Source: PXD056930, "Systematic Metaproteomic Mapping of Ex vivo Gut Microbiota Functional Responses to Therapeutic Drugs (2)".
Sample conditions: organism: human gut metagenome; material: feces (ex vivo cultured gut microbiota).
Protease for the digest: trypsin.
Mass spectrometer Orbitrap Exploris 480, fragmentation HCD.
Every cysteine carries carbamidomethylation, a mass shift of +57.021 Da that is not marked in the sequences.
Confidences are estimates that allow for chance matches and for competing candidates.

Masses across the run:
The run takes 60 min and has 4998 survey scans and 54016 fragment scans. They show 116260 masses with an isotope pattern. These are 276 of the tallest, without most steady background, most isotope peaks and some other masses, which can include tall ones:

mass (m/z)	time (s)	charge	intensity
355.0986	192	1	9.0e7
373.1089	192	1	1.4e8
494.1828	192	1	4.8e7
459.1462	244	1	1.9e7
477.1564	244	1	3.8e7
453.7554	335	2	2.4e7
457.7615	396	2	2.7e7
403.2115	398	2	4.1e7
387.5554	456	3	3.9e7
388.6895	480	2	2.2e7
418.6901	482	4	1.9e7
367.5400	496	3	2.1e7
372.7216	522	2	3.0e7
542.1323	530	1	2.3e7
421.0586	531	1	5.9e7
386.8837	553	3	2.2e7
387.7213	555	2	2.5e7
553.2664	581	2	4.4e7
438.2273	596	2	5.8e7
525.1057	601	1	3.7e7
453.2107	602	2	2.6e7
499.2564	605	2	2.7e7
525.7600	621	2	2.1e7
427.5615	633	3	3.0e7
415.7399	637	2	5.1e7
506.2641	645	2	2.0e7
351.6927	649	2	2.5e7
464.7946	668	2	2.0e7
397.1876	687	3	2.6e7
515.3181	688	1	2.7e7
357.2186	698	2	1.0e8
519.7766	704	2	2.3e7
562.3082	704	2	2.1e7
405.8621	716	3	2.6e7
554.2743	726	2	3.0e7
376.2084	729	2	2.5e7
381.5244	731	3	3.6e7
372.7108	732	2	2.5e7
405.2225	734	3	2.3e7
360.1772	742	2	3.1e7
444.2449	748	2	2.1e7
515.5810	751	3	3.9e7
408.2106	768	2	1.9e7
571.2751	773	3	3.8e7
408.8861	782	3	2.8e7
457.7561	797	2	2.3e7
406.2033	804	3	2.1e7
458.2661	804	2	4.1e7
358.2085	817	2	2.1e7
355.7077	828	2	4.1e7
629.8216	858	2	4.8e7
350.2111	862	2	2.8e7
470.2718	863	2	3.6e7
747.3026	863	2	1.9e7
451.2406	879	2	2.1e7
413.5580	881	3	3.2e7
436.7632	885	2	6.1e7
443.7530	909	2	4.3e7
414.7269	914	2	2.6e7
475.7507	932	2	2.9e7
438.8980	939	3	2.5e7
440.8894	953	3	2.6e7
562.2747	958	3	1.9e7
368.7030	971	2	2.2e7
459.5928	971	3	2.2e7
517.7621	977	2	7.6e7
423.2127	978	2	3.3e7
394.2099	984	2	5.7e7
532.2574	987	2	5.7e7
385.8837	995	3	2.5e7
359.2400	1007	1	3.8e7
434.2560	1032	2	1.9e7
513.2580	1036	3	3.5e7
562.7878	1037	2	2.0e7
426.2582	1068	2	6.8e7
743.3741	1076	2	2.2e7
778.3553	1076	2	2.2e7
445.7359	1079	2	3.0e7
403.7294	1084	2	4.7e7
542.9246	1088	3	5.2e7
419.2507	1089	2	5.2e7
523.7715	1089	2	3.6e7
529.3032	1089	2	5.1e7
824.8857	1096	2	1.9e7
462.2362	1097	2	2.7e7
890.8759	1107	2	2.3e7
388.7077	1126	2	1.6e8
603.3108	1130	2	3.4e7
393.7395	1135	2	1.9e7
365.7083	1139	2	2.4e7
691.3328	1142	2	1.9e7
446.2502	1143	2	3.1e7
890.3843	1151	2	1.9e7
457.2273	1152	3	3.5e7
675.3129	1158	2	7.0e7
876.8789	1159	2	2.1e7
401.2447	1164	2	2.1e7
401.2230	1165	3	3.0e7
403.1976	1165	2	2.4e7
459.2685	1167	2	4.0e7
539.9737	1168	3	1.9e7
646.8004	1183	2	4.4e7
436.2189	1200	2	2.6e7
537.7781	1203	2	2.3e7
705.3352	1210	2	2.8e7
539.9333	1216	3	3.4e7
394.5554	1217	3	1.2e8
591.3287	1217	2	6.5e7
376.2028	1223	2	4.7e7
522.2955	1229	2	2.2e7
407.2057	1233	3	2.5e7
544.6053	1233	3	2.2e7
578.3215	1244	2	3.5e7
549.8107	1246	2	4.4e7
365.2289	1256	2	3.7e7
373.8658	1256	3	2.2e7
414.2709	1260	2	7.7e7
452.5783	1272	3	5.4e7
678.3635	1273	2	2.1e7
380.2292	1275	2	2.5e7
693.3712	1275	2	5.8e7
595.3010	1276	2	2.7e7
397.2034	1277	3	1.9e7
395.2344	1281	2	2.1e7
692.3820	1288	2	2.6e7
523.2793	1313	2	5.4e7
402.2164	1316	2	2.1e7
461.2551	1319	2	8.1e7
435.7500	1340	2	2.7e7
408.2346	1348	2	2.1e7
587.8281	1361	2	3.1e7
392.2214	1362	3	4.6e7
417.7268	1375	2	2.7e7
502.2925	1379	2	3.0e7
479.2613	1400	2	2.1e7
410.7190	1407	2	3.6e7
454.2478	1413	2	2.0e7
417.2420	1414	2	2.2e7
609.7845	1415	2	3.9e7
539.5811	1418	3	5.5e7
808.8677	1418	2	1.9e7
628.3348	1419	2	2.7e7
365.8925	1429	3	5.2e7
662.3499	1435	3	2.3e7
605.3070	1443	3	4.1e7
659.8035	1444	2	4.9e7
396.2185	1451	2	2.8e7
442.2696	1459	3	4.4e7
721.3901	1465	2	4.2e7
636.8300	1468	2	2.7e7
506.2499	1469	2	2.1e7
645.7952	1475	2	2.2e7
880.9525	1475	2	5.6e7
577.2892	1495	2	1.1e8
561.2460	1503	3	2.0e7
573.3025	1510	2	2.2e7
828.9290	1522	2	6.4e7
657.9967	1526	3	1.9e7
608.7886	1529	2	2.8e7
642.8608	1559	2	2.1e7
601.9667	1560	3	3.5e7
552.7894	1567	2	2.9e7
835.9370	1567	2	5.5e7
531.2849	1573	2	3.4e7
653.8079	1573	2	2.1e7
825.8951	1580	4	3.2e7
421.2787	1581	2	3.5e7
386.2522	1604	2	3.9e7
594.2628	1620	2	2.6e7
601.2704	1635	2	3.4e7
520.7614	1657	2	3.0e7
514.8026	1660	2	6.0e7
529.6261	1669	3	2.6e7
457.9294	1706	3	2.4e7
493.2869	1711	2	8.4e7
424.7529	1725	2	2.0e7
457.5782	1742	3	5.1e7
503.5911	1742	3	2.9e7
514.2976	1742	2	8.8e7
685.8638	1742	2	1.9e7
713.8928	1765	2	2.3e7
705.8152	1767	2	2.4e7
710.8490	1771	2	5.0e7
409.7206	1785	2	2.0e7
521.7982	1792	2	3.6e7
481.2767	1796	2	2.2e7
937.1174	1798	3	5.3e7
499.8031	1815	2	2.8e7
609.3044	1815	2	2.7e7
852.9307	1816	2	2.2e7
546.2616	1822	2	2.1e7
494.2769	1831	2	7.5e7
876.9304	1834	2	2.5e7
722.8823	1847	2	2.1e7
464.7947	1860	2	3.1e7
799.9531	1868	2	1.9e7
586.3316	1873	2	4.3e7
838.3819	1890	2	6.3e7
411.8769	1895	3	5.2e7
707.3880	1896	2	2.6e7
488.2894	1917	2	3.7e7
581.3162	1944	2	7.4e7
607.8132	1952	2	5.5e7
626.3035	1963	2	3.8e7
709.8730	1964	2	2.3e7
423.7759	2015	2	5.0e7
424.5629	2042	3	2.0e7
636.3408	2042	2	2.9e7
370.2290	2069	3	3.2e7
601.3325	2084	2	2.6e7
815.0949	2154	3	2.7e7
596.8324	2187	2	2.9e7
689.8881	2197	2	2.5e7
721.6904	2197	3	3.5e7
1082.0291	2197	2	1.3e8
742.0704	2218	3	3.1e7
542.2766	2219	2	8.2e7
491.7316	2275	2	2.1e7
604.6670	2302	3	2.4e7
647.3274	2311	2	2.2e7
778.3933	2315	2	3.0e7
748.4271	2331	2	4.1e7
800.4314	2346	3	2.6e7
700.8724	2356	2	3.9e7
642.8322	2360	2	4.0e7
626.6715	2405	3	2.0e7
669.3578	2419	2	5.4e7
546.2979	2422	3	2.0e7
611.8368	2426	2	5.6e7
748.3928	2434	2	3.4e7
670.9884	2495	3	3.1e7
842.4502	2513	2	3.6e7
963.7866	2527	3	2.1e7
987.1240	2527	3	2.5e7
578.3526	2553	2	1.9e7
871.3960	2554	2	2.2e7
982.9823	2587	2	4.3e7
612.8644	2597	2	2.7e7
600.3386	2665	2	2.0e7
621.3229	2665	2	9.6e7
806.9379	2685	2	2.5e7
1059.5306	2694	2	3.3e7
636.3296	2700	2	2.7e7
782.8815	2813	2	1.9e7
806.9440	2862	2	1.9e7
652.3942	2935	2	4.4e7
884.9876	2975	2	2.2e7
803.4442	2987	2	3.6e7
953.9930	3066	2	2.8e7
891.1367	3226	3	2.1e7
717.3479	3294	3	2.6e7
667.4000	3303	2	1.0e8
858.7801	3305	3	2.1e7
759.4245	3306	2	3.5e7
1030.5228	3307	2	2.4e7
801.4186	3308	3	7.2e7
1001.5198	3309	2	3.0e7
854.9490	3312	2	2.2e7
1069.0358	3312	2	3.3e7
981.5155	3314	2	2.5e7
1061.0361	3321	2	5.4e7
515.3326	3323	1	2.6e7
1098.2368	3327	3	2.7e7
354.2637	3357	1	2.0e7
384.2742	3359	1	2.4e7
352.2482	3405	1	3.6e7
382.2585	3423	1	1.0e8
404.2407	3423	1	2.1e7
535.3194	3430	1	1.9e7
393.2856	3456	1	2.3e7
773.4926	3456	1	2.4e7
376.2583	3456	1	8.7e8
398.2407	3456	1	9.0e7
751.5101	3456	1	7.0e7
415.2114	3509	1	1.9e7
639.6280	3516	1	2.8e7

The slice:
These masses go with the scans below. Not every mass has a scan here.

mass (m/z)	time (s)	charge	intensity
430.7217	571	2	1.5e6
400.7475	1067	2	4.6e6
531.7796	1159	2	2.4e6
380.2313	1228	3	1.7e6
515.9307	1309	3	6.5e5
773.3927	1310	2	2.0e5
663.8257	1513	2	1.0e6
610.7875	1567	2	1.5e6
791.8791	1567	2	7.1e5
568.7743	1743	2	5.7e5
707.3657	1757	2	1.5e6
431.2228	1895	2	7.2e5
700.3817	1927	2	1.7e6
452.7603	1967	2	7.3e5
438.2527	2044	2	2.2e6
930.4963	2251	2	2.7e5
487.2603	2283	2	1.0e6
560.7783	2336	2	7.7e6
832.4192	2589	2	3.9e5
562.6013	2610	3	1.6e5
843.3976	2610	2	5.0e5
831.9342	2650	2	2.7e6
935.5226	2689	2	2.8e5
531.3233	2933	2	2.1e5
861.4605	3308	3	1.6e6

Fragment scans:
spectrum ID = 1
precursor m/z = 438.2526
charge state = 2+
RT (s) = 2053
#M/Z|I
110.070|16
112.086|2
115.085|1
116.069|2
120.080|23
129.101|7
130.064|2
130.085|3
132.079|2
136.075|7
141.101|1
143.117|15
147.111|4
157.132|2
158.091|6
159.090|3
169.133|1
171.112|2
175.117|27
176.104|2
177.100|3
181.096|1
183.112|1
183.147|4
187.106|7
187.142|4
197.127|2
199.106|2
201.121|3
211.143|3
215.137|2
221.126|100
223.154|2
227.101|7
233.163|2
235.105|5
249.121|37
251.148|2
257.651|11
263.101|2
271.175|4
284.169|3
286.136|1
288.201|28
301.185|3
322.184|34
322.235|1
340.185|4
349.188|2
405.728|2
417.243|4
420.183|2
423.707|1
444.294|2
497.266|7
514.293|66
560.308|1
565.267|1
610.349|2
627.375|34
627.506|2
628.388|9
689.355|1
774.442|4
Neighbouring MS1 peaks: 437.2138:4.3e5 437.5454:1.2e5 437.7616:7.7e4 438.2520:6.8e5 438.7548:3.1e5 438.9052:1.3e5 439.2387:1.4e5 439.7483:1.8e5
Shortlist:
  TFLPEIR - 99%
Fragment assignments: 221.126 a2, 514.293 y4, 249.121 b2, 627.375 y5, 288.201 y2, 175.117 y1, 120.080 imm F, 257.651 y4 2+, 227.101 int PE, 497.266 y4-NH3, 158.091 y1-NH3, 340.185 int LPE, 417.243 y3, 774.442 y6, 271.175 y2-NH3, 183.147 int LP-CO, 211.143 int LP, 610.349 y5-NH3, 199.106 int PE-CO, 112.086 imm R-NH3

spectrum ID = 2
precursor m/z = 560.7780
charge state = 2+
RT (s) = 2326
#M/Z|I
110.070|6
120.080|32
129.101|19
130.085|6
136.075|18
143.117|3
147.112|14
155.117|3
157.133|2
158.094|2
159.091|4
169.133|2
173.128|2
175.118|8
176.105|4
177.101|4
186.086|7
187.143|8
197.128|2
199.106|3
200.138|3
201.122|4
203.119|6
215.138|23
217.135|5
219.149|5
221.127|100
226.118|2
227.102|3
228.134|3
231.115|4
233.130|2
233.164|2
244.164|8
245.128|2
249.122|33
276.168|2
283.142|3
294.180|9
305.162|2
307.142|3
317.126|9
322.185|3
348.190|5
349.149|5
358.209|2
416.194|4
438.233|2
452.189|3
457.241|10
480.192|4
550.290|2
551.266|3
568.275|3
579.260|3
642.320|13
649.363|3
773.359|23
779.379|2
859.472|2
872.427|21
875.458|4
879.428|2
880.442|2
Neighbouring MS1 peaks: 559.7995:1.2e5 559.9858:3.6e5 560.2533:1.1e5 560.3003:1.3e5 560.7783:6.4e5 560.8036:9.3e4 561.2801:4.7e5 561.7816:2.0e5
Shortlist:
  TFVMGQYFK - 99%
Fragment assignments: 221.127 a2, 249.122 b2, 120.080 imm F, 773.359 y6, 872.427 y7, 129.101 y1-H2O, 136.075 imm Y, 147.112 y1, 642.320 y5, 457.241 y3, 317.126 int MGQ, 294.180 y2, 186.086 int GQ, 203.119 int VM-CO, 130.085 y1-NH3, 349.149 int GQY, 348.190 b3, 416.194 int VMGQ, 480.192 int MGQY, 231.115 int VM, 568.275 y4-NH3, 276.168 y2-H2O

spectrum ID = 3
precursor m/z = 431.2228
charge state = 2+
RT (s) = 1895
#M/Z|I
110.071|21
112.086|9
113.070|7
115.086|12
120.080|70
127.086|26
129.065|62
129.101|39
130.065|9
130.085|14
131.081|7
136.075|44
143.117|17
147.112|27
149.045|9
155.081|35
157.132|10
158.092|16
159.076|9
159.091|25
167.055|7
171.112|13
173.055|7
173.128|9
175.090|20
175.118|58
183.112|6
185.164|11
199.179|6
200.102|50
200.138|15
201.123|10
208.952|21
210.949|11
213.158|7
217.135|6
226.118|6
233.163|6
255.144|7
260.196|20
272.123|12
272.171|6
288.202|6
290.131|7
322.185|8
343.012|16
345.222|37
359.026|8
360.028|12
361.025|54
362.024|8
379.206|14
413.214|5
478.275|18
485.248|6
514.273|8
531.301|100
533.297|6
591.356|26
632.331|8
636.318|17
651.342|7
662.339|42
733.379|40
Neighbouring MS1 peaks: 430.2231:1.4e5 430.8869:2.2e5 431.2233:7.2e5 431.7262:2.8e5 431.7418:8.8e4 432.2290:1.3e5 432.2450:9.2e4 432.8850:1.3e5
Shortlist:
  GAAMWGLR - 95%
Fragment assignments: 531.301 y4, 129.065 b2, 175.118 y1, 200.102 b3, 662.339 y5, 733.379 y6, 345.222 y3, 159.091 imm W, 158.092 y1-NH3, 112.086 imm R-NH3, 514.273 y4-NH3, 288.202 y2

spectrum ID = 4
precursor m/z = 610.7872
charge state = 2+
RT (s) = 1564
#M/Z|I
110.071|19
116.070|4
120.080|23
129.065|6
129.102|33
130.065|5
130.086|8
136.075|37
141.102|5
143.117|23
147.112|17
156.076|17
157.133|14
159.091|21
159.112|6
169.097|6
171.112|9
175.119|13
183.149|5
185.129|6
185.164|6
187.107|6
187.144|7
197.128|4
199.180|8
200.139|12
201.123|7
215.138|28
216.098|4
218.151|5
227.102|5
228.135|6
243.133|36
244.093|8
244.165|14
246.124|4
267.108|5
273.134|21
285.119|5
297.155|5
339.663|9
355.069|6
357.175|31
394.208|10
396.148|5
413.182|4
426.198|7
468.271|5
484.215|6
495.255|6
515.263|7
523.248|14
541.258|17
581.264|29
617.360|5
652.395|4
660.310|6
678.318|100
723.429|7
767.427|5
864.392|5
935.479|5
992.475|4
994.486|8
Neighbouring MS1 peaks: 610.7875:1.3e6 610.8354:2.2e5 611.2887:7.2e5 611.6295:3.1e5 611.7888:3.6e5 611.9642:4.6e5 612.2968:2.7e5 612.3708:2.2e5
Shortlist:
  LENWPPAQEH - 99%
Fragment assignments: 678.318 y6, 243.133 b2, 357.175 b3, 581.264 y5, 215.138 a2, 159.091 imm W, 110.071 imm H, 156.076 y1, 523.248 int PPAQE, 394.208 int PPAQ, 339.663 y6 2+, 244.093 int EN, 426.198 int PAQE, 660.310 y6-H2O, 169.097 int PA, 484.215 y4, 864.392 y7, 141.102 int PA-CO, 267.108 y2-H2O, 285.119 y2, 297.155 int PAQ, 396.148 y3-NH3, 413.182 y3, 216.098 int EN-CO

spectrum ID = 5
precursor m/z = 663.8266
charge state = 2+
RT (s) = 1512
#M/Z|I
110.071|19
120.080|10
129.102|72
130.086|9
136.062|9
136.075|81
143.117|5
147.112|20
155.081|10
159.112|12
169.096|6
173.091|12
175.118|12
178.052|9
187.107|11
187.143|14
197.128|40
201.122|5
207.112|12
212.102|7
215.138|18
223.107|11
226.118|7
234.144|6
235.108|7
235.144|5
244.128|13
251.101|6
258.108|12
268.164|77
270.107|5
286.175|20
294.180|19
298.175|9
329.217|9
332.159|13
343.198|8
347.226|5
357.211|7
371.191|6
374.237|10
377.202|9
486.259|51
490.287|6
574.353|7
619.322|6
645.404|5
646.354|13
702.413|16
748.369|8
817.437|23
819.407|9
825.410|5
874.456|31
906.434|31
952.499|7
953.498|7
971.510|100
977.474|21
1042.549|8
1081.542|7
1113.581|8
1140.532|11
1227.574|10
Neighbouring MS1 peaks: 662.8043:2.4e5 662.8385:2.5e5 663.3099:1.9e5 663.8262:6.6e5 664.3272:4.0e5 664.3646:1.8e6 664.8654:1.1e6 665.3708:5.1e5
Shortlist:
  VSYASAEELTEK - 99%
Fragment assignments: 136.075 imm Y, 129.102 y1-H2O, 906.434 y8, 977.474 y9, 147.112 y1, 332.159 b3-H2O, 159.112 a2, 1140.532 y10, 187.107 b2, 1227.574 y11, 130.086 y1-NH3, 819.407 y7, 377.202 y3, 748.369 y6, 619.322 y5, 490.287 y4, 169.096 b2-H2O

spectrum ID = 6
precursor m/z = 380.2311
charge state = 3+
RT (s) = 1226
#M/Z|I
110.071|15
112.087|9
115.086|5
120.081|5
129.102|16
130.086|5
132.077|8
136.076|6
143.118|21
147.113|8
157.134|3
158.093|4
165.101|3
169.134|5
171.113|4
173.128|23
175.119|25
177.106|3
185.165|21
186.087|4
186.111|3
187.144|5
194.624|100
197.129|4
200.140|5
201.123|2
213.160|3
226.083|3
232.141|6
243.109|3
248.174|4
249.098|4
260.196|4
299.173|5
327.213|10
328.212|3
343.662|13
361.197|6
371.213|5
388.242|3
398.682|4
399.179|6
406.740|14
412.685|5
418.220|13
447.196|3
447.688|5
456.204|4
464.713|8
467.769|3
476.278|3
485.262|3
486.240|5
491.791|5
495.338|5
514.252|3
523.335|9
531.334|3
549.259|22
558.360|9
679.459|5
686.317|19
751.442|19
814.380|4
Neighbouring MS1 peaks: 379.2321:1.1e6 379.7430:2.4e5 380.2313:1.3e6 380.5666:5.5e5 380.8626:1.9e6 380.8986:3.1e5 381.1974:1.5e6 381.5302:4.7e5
Shortlist:
  GIRPVIDGRR - 95%
Fragment assignments: 194.624 y3 2+, 175.119 y1, 143.118 a2, 185.165 int VI-CO, 751.442 b7, 406.740 y7 2+, 327.213 b3, 523.335 b5, 112.087 imm R-NH3, 486.240 y4-NH3, 495.338 a5, 371.213 y3-NH3, 169.134 int PV-CO, 197.129 int PV, 158.093 y1-NH3, 171.113 b2, 213.160 int VI, 485.262 y4-H2O, 476.278 y8-NH3 2+, 388.242 y3, 186.111 y3-NH3 2+

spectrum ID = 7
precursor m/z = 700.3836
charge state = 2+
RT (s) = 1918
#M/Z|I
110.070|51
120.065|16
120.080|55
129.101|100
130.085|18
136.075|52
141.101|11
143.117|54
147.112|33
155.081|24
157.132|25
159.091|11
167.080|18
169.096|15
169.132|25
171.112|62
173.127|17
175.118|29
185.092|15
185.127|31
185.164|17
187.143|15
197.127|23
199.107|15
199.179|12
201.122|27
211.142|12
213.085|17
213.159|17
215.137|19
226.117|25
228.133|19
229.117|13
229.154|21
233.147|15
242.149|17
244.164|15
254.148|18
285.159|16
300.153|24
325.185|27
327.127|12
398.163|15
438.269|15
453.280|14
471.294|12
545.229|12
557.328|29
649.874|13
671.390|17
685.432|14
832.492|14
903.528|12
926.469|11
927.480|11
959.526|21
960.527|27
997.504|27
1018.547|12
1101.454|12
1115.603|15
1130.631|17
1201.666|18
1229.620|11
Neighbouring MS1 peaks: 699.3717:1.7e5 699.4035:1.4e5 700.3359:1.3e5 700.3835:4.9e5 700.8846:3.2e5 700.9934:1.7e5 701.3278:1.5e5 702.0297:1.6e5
Shortlist:
  VAGGPDAFKPGVALT - 99%
Fragment assignments: 171.112 b2, 120.080 imm F, 143.117 a2, 557.328 y6, 325.185 int PGVA, 997.504 b11, 215.137 y2-H2O, 228.133 b3, 254.148 int PGV, 285.159 b4, 120.065 y1, 233.147 y2, 1115.603 y11, 438.269 int PGVAL, 685.432 y7, 832.492 y8, 327.127 int GGPD, 903.528 y9, 1018.547 y10

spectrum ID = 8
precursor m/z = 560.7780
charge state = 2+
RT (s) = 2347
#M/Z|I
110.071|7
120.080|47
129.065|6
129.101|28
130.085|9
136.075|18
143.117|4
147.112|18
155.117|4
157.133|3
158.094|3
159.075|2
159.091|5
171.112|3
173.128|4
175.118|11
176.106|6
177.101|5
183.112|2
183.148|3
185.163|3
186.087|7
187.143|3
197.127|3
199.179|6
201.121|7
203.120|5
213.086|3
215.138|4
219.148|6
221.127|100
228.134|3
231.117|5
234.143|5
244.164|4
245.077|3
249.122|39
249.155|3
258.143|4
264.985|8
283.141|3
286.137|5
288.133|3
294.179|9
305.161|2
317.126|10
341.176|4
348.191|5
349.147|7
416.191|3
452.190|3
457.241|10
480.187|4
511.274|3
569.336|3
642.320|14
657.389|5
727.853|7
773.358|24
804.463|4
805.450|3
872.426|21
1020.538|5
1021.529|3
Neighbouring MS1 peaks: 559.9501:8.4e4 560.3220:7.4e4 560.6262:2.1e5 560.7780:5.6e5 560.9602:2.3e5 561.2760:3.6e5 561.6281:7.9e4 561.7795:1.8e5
The same precursor as scan 2 and at about the same time. Shared peaks include that scan's b2, b3, y1, y2, y3, y5, y6 and y7.
Shortlist:
  TFVMGQYFK - 99%
Fragment assignments: 221.127 a2, 120.080 imm F, 249.122 b2, 129.101 y1-H2O, 773.358 y6, 872.426 y7, 147.112 y1, 136.075 imm Y, 642.320 y5, 317.126 int MGQ, 457.241 y3, 294.179 y2, 130.085 y1-NH3, 186.087 int GQ, 349.147 int GQY, 348.191 b3, 480.187 int MGQY, 416.191 int VMGQ

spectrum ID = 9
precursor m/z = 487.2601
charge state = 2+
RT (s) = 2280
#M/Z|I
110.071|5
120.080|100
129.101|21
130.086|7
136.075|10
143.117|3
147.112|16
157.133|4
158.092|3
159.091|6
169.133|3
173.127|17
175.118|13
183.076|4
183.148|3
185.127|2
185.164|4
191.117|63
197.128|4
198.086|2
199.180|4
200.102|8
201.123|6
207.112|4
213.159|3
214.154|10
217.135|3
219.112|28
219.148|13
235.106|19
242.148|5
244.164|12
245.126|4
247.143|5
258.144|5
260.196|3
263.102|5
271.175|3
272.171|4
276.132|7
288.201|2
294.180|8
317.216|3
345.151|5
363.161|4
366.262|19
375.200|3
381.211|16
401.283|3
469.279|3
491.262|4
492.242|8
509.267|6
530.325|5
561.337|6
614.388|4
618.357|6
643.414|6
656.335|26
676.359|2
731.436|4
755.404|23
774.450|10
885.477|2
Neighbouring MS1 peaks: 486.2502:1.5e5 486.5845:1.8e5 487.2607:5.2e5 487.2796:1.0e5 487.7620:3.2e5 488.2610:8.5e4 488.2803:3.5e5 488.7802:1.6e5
Shortlist:
  AFVFQSFK - 99%
Fragment assignments: 120.080 imm F, 191.117 a2, 219.112 b2, 656.335 y5, 755.404 y6, 129.101 y1-H2O, 235.106 int SF, 147.112 y1, 381.211 y3, 219.148 int FV-CO, 294.180 y2, 492.242 y4-NH3, 130.086 y1-NH3, 276.132 int FQ, 509.267 y4, 247.143 int FV, 345.151 int FQS-H2O, 491.262 y4-H2O, 363.161 int FQS, 207.112 int SF-CO, 375.200 int VFQ

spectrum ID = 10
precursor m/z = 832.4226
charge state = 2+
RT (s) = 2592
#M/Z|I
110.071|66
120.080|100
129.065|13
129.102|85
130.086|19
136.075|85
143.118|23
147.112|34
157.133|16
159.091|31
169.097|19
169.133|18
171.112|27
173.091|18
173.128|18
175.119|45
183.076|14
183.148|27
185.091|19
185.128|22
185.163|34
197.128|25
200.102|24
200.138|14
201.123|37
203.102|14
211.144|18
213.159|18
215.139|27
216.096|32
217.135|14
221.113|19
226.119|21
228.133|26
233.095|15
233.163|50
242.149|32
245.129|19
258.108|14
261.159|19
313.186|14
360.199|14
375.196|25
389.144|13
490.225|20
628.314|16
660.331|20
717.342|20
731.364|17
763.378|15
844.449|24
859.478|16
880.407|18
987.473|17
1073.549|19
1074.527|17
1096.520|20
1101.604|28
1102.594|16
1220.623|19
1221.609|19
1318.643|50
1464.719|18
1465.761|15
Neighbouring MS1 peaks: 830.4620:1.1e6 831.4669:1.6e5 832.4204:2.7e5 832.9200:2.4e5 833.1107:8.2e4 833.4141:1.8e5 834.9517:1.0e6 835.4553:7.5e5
Shortlist:
  AQPFFTQLAAVN[+0.9840]AER - 99%
Fragment assignments: 120.080 imm F, 175.119 y1, 375.196 y3, 200.102 b2, 844.449 y8, 660.331 y6, 490.225 y4, 1073.549 y10, 1220.623 y11, 731.364 y7, 183.076 b2-NH3

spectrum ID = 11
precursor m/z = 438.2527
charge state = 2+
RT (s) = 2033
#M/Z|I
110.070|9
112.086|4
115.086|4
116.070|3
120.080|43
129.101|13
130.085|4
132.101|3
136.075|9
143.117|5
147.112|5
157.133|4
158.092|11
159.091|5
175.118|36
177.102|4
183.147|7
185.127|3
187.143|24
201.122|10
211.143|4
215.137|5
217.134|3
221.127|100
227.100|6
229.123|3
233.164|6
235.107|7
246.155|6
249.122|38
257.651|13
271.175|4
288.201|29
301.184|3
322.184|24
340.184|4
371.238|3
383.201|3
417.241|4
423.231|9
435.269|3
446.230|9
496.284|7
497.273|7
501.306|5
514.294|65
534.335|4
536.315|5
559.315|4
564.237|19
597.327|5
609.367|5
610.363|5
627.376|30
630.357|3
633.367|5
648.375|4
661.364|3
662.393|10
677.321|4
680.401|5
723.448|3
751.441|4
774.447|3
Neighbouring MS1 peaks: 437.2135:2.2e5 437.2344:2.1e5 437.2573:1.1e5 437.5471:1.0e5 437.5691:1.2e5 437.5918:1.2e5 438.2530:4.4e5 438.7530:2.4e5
The same precursor as scan 1 and at about the same time. Shared peaks include scan 1's b2, y1, y2, y3, y4, y4 2+, y5 and y6.
Shortlist:
  TFLPEIR - 99%
Fragment assignments: 221.127 a2, 514.294 y4, 120.080 imm F, 249.122 b2, 175.118 y1, 627.376 y5, 288.201 y2, 257.651 y4 2+, 158.092 y1-NH3, 496.284 y4-H2O, 497.273 y4-NH3, 183.147 int LP-CO, 227.100 int PE, 609.367 y5-H2O, 211.143 int LP, 271.175 y2-NH3, 417.241 y3, 340.184 int LPE, 112.086 imm R-NH3, 774.447 y6

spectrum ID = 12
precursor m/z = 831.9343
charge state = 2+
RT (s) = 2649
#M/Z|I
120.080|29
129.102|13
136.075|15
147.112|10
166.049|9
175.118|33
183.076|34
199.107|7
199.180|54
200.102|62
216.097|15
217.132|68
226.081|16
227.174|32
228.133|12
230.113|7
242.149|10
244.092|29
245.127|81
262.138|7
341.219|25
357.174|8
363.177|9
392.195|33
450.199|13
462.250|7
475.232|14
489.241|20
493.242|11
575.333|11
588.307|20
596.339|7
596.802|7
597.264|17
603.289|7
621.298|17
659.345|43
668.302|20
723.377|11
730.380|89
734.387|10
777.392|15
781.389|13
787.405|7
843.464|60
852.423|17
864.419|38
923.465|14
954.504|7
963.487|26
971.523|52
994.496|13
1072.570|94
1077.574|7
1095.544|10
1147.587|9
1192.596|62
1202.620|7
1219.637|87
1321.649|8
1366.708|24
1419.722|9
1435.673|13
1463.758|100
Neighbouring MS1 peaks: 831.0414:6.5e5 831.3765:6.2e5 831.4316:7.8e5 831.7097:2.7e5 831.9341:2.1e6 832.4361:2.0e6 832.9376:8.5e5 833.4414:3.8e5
Compared with scan 10, the neutral mass is about 0.98 Da lighter. The peaks in common include scan 10's b2 and y1. Moved by the same mass: scan 10's y4 to 489.241, y6 to 659.345, y7 to 730.380, y8 to 843.464, y10 to 1072.570.
Shortlist:
  AQPFFTQLAAVNAER - 99%
Fragment assignments: 1463.758 y13, 1072.570 y10, 730.380 y7, 1219.637 y11, 245.127 int PF, 217.132 int PF-CO, 200.102 b2, 843.464 y8, 971.523 y9, 659.345 y6, 183.076 b2-NH3, 175.118 y1, 392.195 int PFF, 120.080 imm F, 1366.708 y12, 588.307 y5, 489.241 y4, 621.298 int PFFTQ, 493.242 int PFFT, 723.377 y13-H2O 2+, 242.149 int QL, 734.387 int PFFTQL, 787.405 y14-H2O 2+, 1202.620 y11-NH3, 954.504 y9-NH3
Further peaks fit a co-eluting peptide: AASNESFGYNEDEIVSSDIVGMR (3+, m/z 830.71): 230.113 b3, 363.177 y3, 462.250 y4, 575.333 y5, 777.392 y7, 864.419 y8, 963.487 y9

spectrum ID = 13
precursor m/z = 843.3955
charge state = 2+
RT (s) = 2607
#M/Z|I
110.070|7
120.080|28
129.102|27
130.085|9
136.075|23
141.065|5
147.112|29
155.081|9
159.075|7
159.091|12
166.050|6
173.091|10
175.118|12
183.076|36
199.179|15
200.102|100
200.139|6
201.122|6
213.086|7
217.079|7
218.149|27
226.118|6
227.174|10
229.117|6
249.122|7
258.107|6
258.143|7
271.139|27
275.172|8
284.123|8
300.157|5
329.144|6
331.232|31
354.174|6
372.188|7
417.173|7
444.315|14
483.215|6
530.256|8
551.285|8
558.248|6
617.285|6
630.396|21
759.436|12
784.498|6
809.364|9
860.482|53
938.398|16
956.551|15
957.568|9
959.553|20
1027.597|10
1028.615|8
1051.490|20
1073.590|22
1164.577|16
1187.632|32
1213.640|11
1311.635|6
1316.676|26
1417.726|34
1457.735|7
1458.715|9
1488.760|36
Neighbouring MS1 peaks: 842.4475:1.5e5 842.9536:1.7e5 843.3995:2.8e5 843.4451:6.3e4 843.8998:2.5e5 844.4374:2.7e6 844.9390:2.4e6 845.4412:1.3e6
Shortlist:
  GTDTFLIEEEFEQK - 99%
Fragment assignments: 147.112 y1, 120.080 imm F, 129.102 y1-H2O, 1051.490 y8, 938.398 y7, 1164.577 y9, 809.364 y6, 130.085 y1-NH3, 551.285 y4, 275.172 y2, 258.143 y2-NH3, 159.075 b2, 617.285 b6-H2O, 1311.635 y10, 141.065 b2-H2O

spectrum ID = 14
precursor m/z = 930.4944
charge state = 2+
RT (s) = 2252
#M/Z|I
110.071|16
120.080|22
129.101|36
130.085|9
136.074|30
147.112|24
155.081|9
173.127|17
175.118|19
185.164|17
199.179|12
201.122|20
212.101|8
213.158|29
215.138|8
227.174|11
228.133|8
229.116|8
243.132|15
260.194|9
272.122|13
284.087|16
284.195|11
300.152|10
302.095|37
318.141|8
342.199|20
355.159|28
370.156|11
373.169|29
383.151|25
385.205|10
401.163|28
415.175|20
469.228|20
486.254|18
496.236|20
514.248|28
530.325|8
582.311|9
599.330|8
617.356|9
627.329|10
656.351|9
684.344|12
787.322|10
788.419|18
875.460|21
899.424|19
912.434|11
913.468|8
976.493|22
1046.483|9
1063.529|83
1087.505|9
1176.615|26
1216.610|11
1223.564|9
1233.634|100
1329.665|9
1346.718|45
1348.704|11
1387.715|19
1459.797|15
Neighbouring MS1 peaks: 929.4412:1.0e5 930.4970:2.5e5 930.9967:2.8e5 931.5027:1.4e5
Shortlist:
  EGDVLLGISTSGNSGNVIK - 99%
Fragment assignments: 1233.634 y13, 1063.529 y11, 1346.718 y14, 302.095 b3, 129.101 y1-H2O, 213.158 int VL, 373.169 a4, 514.248 b5, 401.163 b4, 1176.615 y12, 383.151 b4-H2O, 147.112 y1, 976.493 y10, 201.122 int IS, 496.236 b5-H2O, 788.419 y8, 486.254 a5, 173.127 int IS-CO, 185.164 int VL-CO, 284.087 b3-H2O, 1459.797 y15, 272.122 int GDV, 199.179 int LL-CO, 684.344 b7, 284.195 int LLG, 1216.610 y13-NH3, 227.174 int LL, 385.205 int GDVL, 627.329 b6, 617.356 y6, 260.194 y2, 130.085 y1-NH3, 656.351 a7, 530.325 y5

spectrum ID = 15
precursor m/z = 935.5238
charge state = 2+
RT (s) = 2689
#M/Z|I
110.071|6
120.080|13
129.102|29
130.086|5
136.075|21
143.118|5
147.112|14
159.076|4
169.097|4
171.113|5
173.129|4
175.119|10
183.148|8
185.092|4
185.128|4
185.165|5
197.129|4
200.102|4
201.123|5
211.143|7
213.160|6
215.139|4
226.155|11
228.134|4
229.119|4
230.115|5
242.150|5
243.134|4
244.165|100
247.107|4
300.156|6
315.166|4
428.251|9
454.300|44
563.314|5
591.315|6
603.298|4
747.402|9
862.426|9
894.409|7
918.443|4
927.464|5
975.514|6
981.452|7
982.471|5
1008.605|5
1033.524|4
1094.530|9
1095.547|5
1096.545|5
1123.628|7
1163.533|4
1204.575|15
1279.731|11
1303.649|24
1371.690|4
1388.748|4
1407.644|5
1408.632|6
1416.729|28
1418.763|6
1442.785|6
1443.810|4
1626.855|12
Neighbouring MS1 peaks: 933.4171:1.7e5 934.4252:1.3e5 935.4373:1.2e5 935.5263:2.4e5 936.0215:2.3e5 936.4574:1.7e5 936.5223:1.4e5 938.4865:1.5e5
Shortlist:
  KGELYGVDLGGDVIPLPK - 99%
Fragment assignments: 244.165 y2, 454.300 y4, 129.102 y1-H2O, 1416.729 b14, 1303.649 b13, 136.075 imm Y, 1204.575 b12, 147.112 y1, 1626.855 b16, 226.155 y2-H2O, 1279.731 y13, 747.402 b7, 428.251 b4, 862.426 b8, 183.148 int IP-CO, 1123.628 y11, 211.143 int IP, 591.315 b5, 975.514 b9, 300.156 int GEL, 213.160 int VI, 1442.785 y14, 171.113 int LG, 563.314 a5, 201.123 int DL-CO, 143.118 int LG-CO, 185.165 int VI-CO, 1008.605 y10, 130.086 y1-NH3, 215.139 int EL-CO, 229.119 int DL, 169.097 b2-NH3, 315.166 b3, 243.134 int EL, 228.134 int LGG

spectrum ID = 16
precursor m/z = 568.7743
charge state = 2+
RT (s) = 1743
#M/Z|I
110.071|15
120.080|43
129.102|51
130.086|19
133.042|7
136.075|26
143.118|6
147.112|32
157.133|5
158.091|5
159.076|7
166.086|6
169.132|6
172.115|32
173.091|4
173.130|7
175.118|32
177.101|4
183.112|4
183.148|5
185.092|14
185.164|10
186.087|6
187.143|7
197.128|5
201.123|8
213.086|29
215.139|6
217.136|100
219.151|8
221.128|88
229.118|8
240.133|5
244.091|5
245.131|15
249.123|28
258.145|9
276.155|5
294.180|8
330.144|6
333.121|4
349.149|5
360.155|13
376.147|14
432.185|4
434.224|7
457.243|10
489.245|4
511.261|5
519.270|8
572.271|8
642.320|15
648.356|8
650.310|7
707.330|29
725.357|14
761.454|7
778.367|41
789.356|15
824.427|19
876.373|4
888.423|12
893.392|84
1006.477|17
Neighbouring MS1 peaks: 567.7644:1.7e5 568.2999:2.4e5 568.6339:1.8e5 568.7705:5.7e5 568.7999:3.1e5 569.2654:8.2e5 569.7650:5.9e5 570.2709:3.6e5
Against scan 2, this peptide measures about 15.99 Da heavier. Recurring here: scan 2's b2, y1, y2, y3 and y5. Shifted by that mass: scan 2's y6 to 789.356, y7 to 888.423.
Shortlist:
  TFVM[+15.9949]GQYFK - 99%
Fragment assignments: 221.128 a2, 129.102 y1-H2O, 120.080 imm F, 147.112 y1, 249.123 b2, 136.075 imm Y, 130.086 y1-NH3, 824.427 y7-CH4SO, 789.356 y6, 642.320 y5, 725.357 y6-CH4SO, 888.423 y7, 457.243 y3, 294.180 y2, 349.149 int GQY, 333.121 int M[+15.9949]GQ

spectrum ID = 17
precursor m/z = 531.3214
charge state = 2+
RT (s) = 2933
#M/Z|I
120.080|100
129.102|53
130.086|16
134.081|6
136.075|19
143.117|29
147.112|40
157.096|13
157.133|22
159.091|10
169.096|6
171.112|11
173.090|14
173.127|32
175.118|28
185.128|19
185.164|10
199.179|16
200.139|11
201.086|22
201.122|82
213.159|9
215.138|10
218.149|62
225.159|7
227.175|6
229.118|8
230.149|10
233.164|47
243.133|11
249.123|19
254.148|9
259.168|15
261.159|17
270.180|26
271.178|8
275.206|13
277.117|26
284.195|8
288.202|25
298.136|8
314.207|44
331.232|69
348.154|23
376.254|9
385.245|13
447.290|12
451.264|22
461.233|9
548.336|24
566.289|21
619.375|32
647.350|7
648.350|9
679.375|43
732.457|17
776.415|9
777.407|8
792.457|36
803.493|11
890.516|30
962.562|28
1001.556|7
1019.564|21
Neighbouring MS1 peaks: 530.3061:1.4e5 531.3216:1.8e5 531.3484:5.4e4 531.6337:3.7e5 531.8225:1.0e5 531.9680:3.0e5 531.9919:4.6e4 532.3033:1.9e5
Shortlist:
  VGLLIDYLR - 99%
Fragment assignments: 129.102 a2, 679.375 y5, 792.457 y6, 962.562 y8, 175.118 y1, 270.180 b3, 288.202 y2, 451.264 y3, 566.289 y4, 136.075 imm Y, 157.096 b2, 271.178 y2-NH3, 284.195 int GLL

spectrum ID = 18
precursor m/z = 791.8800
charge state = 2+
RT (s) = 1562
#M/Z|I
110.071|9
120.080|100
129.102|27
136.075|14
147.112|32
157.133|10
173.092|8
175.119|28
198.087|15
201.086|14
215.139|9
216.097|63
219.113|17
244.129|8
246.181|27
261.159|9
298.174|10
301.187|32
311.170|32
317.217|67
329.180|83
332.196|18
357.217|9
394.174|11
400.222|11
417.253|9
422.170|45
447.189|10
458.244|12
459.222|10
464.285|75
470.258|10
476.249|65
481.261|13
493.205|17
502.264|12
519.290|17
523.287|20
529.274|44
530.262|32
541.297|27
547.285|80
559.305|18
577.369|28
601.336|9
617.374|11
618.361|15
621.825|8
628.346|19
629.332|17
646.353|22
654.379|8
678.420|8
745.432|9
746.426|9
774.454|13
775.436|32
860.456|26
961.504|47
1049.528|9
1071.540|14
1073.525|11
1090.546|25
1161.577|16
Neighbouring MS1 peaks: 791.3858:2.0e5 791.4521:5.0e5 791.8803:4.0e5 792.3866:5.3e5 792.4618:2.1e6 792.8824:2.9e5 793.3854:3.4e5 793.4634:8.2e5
Shortlist:
  [-17.0265]-QYFAETDQTVNKR - 99%
Fragment assignments: 120.080 imm F, 329.180 int QTV, 961.504 y8, 422.170 b3, 311.170 int QTV-H2O, 175.119 y1, 860.456 y7, 1090.546 y9, 493.205 b4, 1161.577 y10, 136.075 imm Y, 481.261 y8 2+, 617.374 y5, 1073.525 y9-NH3, 394.174 a3, 417.253 y3, 745.432 y6

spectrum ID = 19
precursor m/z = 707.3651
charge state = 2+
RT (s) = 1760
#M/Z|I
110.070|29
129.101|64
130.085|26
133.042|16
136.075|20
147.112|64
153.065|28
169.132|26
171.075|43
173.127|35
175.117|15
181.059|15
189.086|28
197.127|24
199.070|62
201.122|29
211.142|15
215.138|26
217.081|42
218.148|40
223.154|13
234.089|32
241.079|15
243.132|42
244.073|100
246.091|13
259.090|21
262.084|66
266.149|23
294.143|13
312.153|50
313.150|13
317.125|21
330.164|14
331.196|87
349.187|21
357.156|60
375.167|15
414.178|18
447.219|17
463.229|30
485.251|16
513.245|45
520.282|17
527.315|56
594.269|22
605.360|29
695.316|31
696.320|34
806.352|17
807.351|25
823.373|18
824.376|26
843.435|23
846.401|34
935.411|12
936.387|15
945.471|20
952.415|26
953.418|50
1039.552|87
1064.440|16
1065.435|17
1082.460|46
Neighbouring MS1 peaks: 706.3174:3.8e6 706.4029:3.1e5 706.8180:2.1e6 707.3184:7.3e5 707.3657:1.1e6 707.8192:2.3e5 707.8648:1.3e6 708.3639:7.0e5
Shortlist:
  CTIPVCGVPVPSK - 99%
Fragment assignments: 244.073 b2-H2O, 331.196 y3, 1039.552 y10, 262.084 b2, 147.112 y1, 129.101 y1-H2O, 357.156 b3-H2O, 527.315 y5, 513.245 int PVCGV, 234.089 a2, 130.085 y1-NH3, 843.435 y8, 317.125 int VCG, 414.178 int PVCG, 520.282 y10 2+, 133.042 a1, 375.167 b3
Further peaks fit a co-eluting peptide: ESLEEQTMNMAK (2+, m/z 705.81): 217.081 b2, 218.148 y2, 330.164 b3, 349.187 y3, 463.229 y4, 594.269 y5, 695.316 y6, 823.373 y7, 952.415 y8

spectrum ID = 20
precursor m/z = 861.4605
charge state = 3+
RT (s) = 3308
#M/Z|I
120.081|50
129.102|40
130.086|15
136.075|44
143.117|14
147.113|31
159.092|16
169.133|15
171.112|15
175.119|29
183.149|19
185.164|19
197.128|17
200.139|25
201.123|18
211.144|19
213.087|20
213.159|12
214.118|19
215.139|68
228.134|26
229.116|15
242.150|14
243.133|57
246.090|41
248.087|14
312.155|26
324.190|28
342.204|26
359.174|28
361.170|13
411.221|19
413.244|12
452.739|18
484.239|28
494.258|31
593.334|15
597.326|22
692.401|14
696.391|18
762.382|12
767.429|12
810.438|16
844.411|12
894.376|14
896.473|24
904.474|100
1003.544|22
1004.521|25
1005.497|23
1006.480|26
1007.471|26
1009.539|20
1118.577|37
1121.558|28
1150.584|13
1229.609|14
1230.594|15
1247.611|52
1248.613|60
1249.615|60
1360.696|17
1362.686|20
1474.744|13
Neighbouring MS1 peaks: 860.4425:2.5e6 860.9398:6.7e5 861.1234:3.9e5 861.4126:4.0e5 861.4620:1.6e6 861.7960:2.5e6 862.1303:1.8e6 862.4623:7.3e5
Shortlist:
  EIVAPLSGEIVNIEDVPDVVFAEK - 99%
Fragment assignments: 904.474 y8, 215.139 a2, 1249.615 y11 M+2, 1248.613 y11 M+1, 243.133 b2, 1247.611 y11, 120.081 imm F, 129.102 y1-H2O, 1118.577 y10, 494.258 y4, 147.113 y1, 484.239 int PLSGE, 324.190 b3-H2O, 342.204 b3, 228.134 int NI, 312.155 int DVP, 200.139 int NI-CO, 896.473 b9, 597.326 int PLSGEI, 1003.544 y9, 213.087 int PD, 1009.539 b10, 211.144 int PL, 214.118 int VN, 185.164 int IV-CO, 411.221 int VPDV, 183.149 int PL-CO, 452.739 y8 2+, 201.123 int LS, 197.128 int VP, 1360.696 y12, 130.086 y1-NH3, 169.133 int VP-CO, 1230.594 y11-NH3, 593.334 y5, 171.112 int VA, 1229.609 y11-H2O, 143.117 int VA-CO, 692.401 y6, 1474.744 y13, 213.159 int IV, 413.244 b4, 767.429 b8

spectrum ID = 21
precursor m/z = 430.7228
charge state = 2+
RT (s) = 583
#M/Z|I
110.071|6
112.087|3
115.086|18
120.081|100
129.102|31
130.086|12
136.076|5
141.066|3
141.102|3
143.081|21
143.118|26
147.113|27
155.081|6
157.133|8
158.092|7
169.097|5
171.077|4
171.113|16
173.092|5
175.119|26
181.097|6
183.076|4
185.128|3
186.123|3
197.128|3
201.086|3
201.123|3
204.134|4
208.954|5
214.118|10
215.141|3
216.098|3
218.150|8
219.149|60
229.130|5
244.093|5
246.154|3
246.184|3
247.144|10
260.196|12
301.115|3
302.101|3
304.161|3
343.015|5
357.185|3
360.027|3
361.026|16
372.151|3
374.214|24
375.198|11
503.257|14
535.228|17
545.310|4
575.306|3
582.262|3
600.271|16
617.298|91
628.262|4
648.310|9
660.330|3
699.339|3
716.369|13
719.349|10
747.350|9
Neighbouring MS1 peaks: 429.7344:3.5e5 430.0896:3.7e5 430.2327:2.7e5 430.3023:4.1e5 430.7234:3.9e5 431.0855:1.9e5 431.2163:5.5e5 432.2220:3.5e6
Shortlist:
  IGDEVEAK - 80%
Fragment assignments: 129.102 y1-H2O, 147.113 y1, 143.118 a2, 171.113 b2, 130.086 y1-NH3, 747.350 y7, 218.150 y2, 575.306 y5, 201.123 y2-NH3

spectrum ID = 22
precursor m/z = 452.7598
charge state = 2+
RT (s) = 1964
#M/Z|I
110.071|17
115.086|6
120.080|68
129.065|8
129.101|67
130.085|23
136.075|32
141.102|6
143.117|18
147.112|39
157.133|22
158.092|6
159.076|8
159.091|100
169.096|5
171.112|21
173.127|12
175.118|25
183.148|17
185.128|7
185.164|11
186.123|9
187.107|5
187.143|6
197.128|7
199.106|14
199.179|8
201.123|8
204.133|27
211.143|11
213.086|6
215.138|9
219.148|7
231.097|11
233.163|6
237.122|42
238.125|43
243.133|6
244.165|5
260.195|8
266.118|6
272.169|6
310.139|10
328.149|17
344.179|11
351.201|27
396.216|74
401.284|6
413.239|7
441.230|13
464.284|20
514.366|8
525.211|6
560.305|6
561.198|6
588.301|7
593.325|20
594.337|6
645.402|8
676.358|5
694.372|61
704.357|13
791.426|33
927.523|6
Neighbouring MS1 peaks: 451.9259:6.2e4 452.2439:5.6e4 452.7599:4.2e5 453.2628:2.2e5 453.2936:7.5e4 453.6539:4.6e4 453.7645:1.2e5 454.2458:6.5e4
Shortlist:
  LPTELFGK - 99%
Fragment assignments: 396.216 y7 2+, 120.080 imm F, 129.101 y1-H2O, 694.372 y6, 147.112 y1, 791.426 y7, 204.133 y2, 351.201 y3, 130.085 y1-NH3, 593.325 y5, 464.284 y4, 183.148 a2, 328.149 int PTE, 441.230 b4, 344.179 int TEL, 211.143 b2, 310.139 int PTE-H2O, 186.123 y2-H2O, 588.301 int PTELF, 413.239 a4, 187.107 y2-NH3, 676.358 y6-H2O

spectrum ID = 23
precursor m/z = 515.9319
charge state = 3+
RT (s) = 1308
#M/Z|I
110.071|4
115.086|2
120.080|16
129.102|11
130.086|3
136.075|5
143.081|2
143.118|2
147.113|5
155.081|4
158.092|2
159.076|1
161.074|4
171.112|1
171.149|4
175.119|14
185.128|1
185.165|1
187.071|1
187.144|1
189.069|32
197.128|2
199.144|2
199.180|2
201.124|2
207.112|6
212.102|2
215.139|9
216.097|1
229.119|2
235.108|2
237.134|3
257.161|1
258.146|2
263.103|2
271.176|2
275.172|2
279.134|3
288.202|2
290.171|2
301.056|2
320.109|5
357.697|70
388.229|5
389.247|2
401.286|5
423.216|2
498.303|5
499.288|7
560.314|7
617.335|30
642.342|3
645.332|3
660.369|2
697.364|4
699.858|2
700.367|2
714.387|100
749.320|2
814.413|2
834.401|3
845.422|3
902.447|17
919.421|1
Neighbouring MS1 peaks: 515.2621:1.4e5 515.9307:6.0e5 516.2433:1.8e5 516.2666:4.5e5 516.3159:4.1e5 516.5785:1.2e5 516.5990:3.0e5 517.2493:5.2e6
Shortlist:
  FDIRPNASQEAAAR - 90%
Fragment assignments: 120.080 imm F, 175.119 y1, 388.229 y4, 645.332 y6, 642.342 y12 2+, 158.092 y1-NH3, 235.108 a2, 699.858 y13 2+, 814.413 b7, 263.103 b2

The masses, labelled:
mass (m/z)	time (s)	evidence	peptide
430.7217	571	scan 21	IGDEVEAK (uncertain)
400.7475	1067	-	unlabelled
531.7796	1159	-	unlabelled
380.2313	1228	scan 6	GIRPVIDGRR
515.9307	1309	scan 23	FDIRPNASQEAAAR
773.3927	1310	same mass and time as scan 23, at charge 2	FDIRPNASQEAAAR
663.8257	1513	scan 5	VSYASAEELTEK
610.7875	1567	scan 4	LENWPPAQEH
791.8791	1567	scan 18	[-17.0265]-QYFAETDQTVNKR
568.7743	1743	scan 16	TFVM[+15.9949]GQYFK
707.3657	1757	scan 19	CTIPVCGVPVPSK
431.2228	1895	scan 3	GAAMWGLR
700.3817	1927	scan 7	VAGGPDAFKPGVALT
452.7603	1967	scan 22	LPTELFGK
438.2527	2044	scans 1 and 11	TFLPEIR
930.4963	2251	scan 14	EGDVLLGISTSGNSGNVIK
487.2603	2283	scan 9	AFVFQSFK
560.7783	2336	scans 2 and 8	TFVMGQYFK
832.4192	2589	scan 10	AQPFFTQLAAVN[+0.9840]AER
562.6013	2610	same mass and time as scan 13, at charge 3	GTDTFLIEEEFEQK
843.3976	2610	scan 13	GTDTFLIEEEFEQK
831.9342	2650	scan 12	AQPFFTQLAAVNAER
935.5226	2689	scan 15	KGELYGVDLGGDVIPLPK
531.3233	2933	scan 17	VGLLIDYLR
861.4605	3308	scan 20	EIVAPLSGEIVNIEDVPDVVFAEK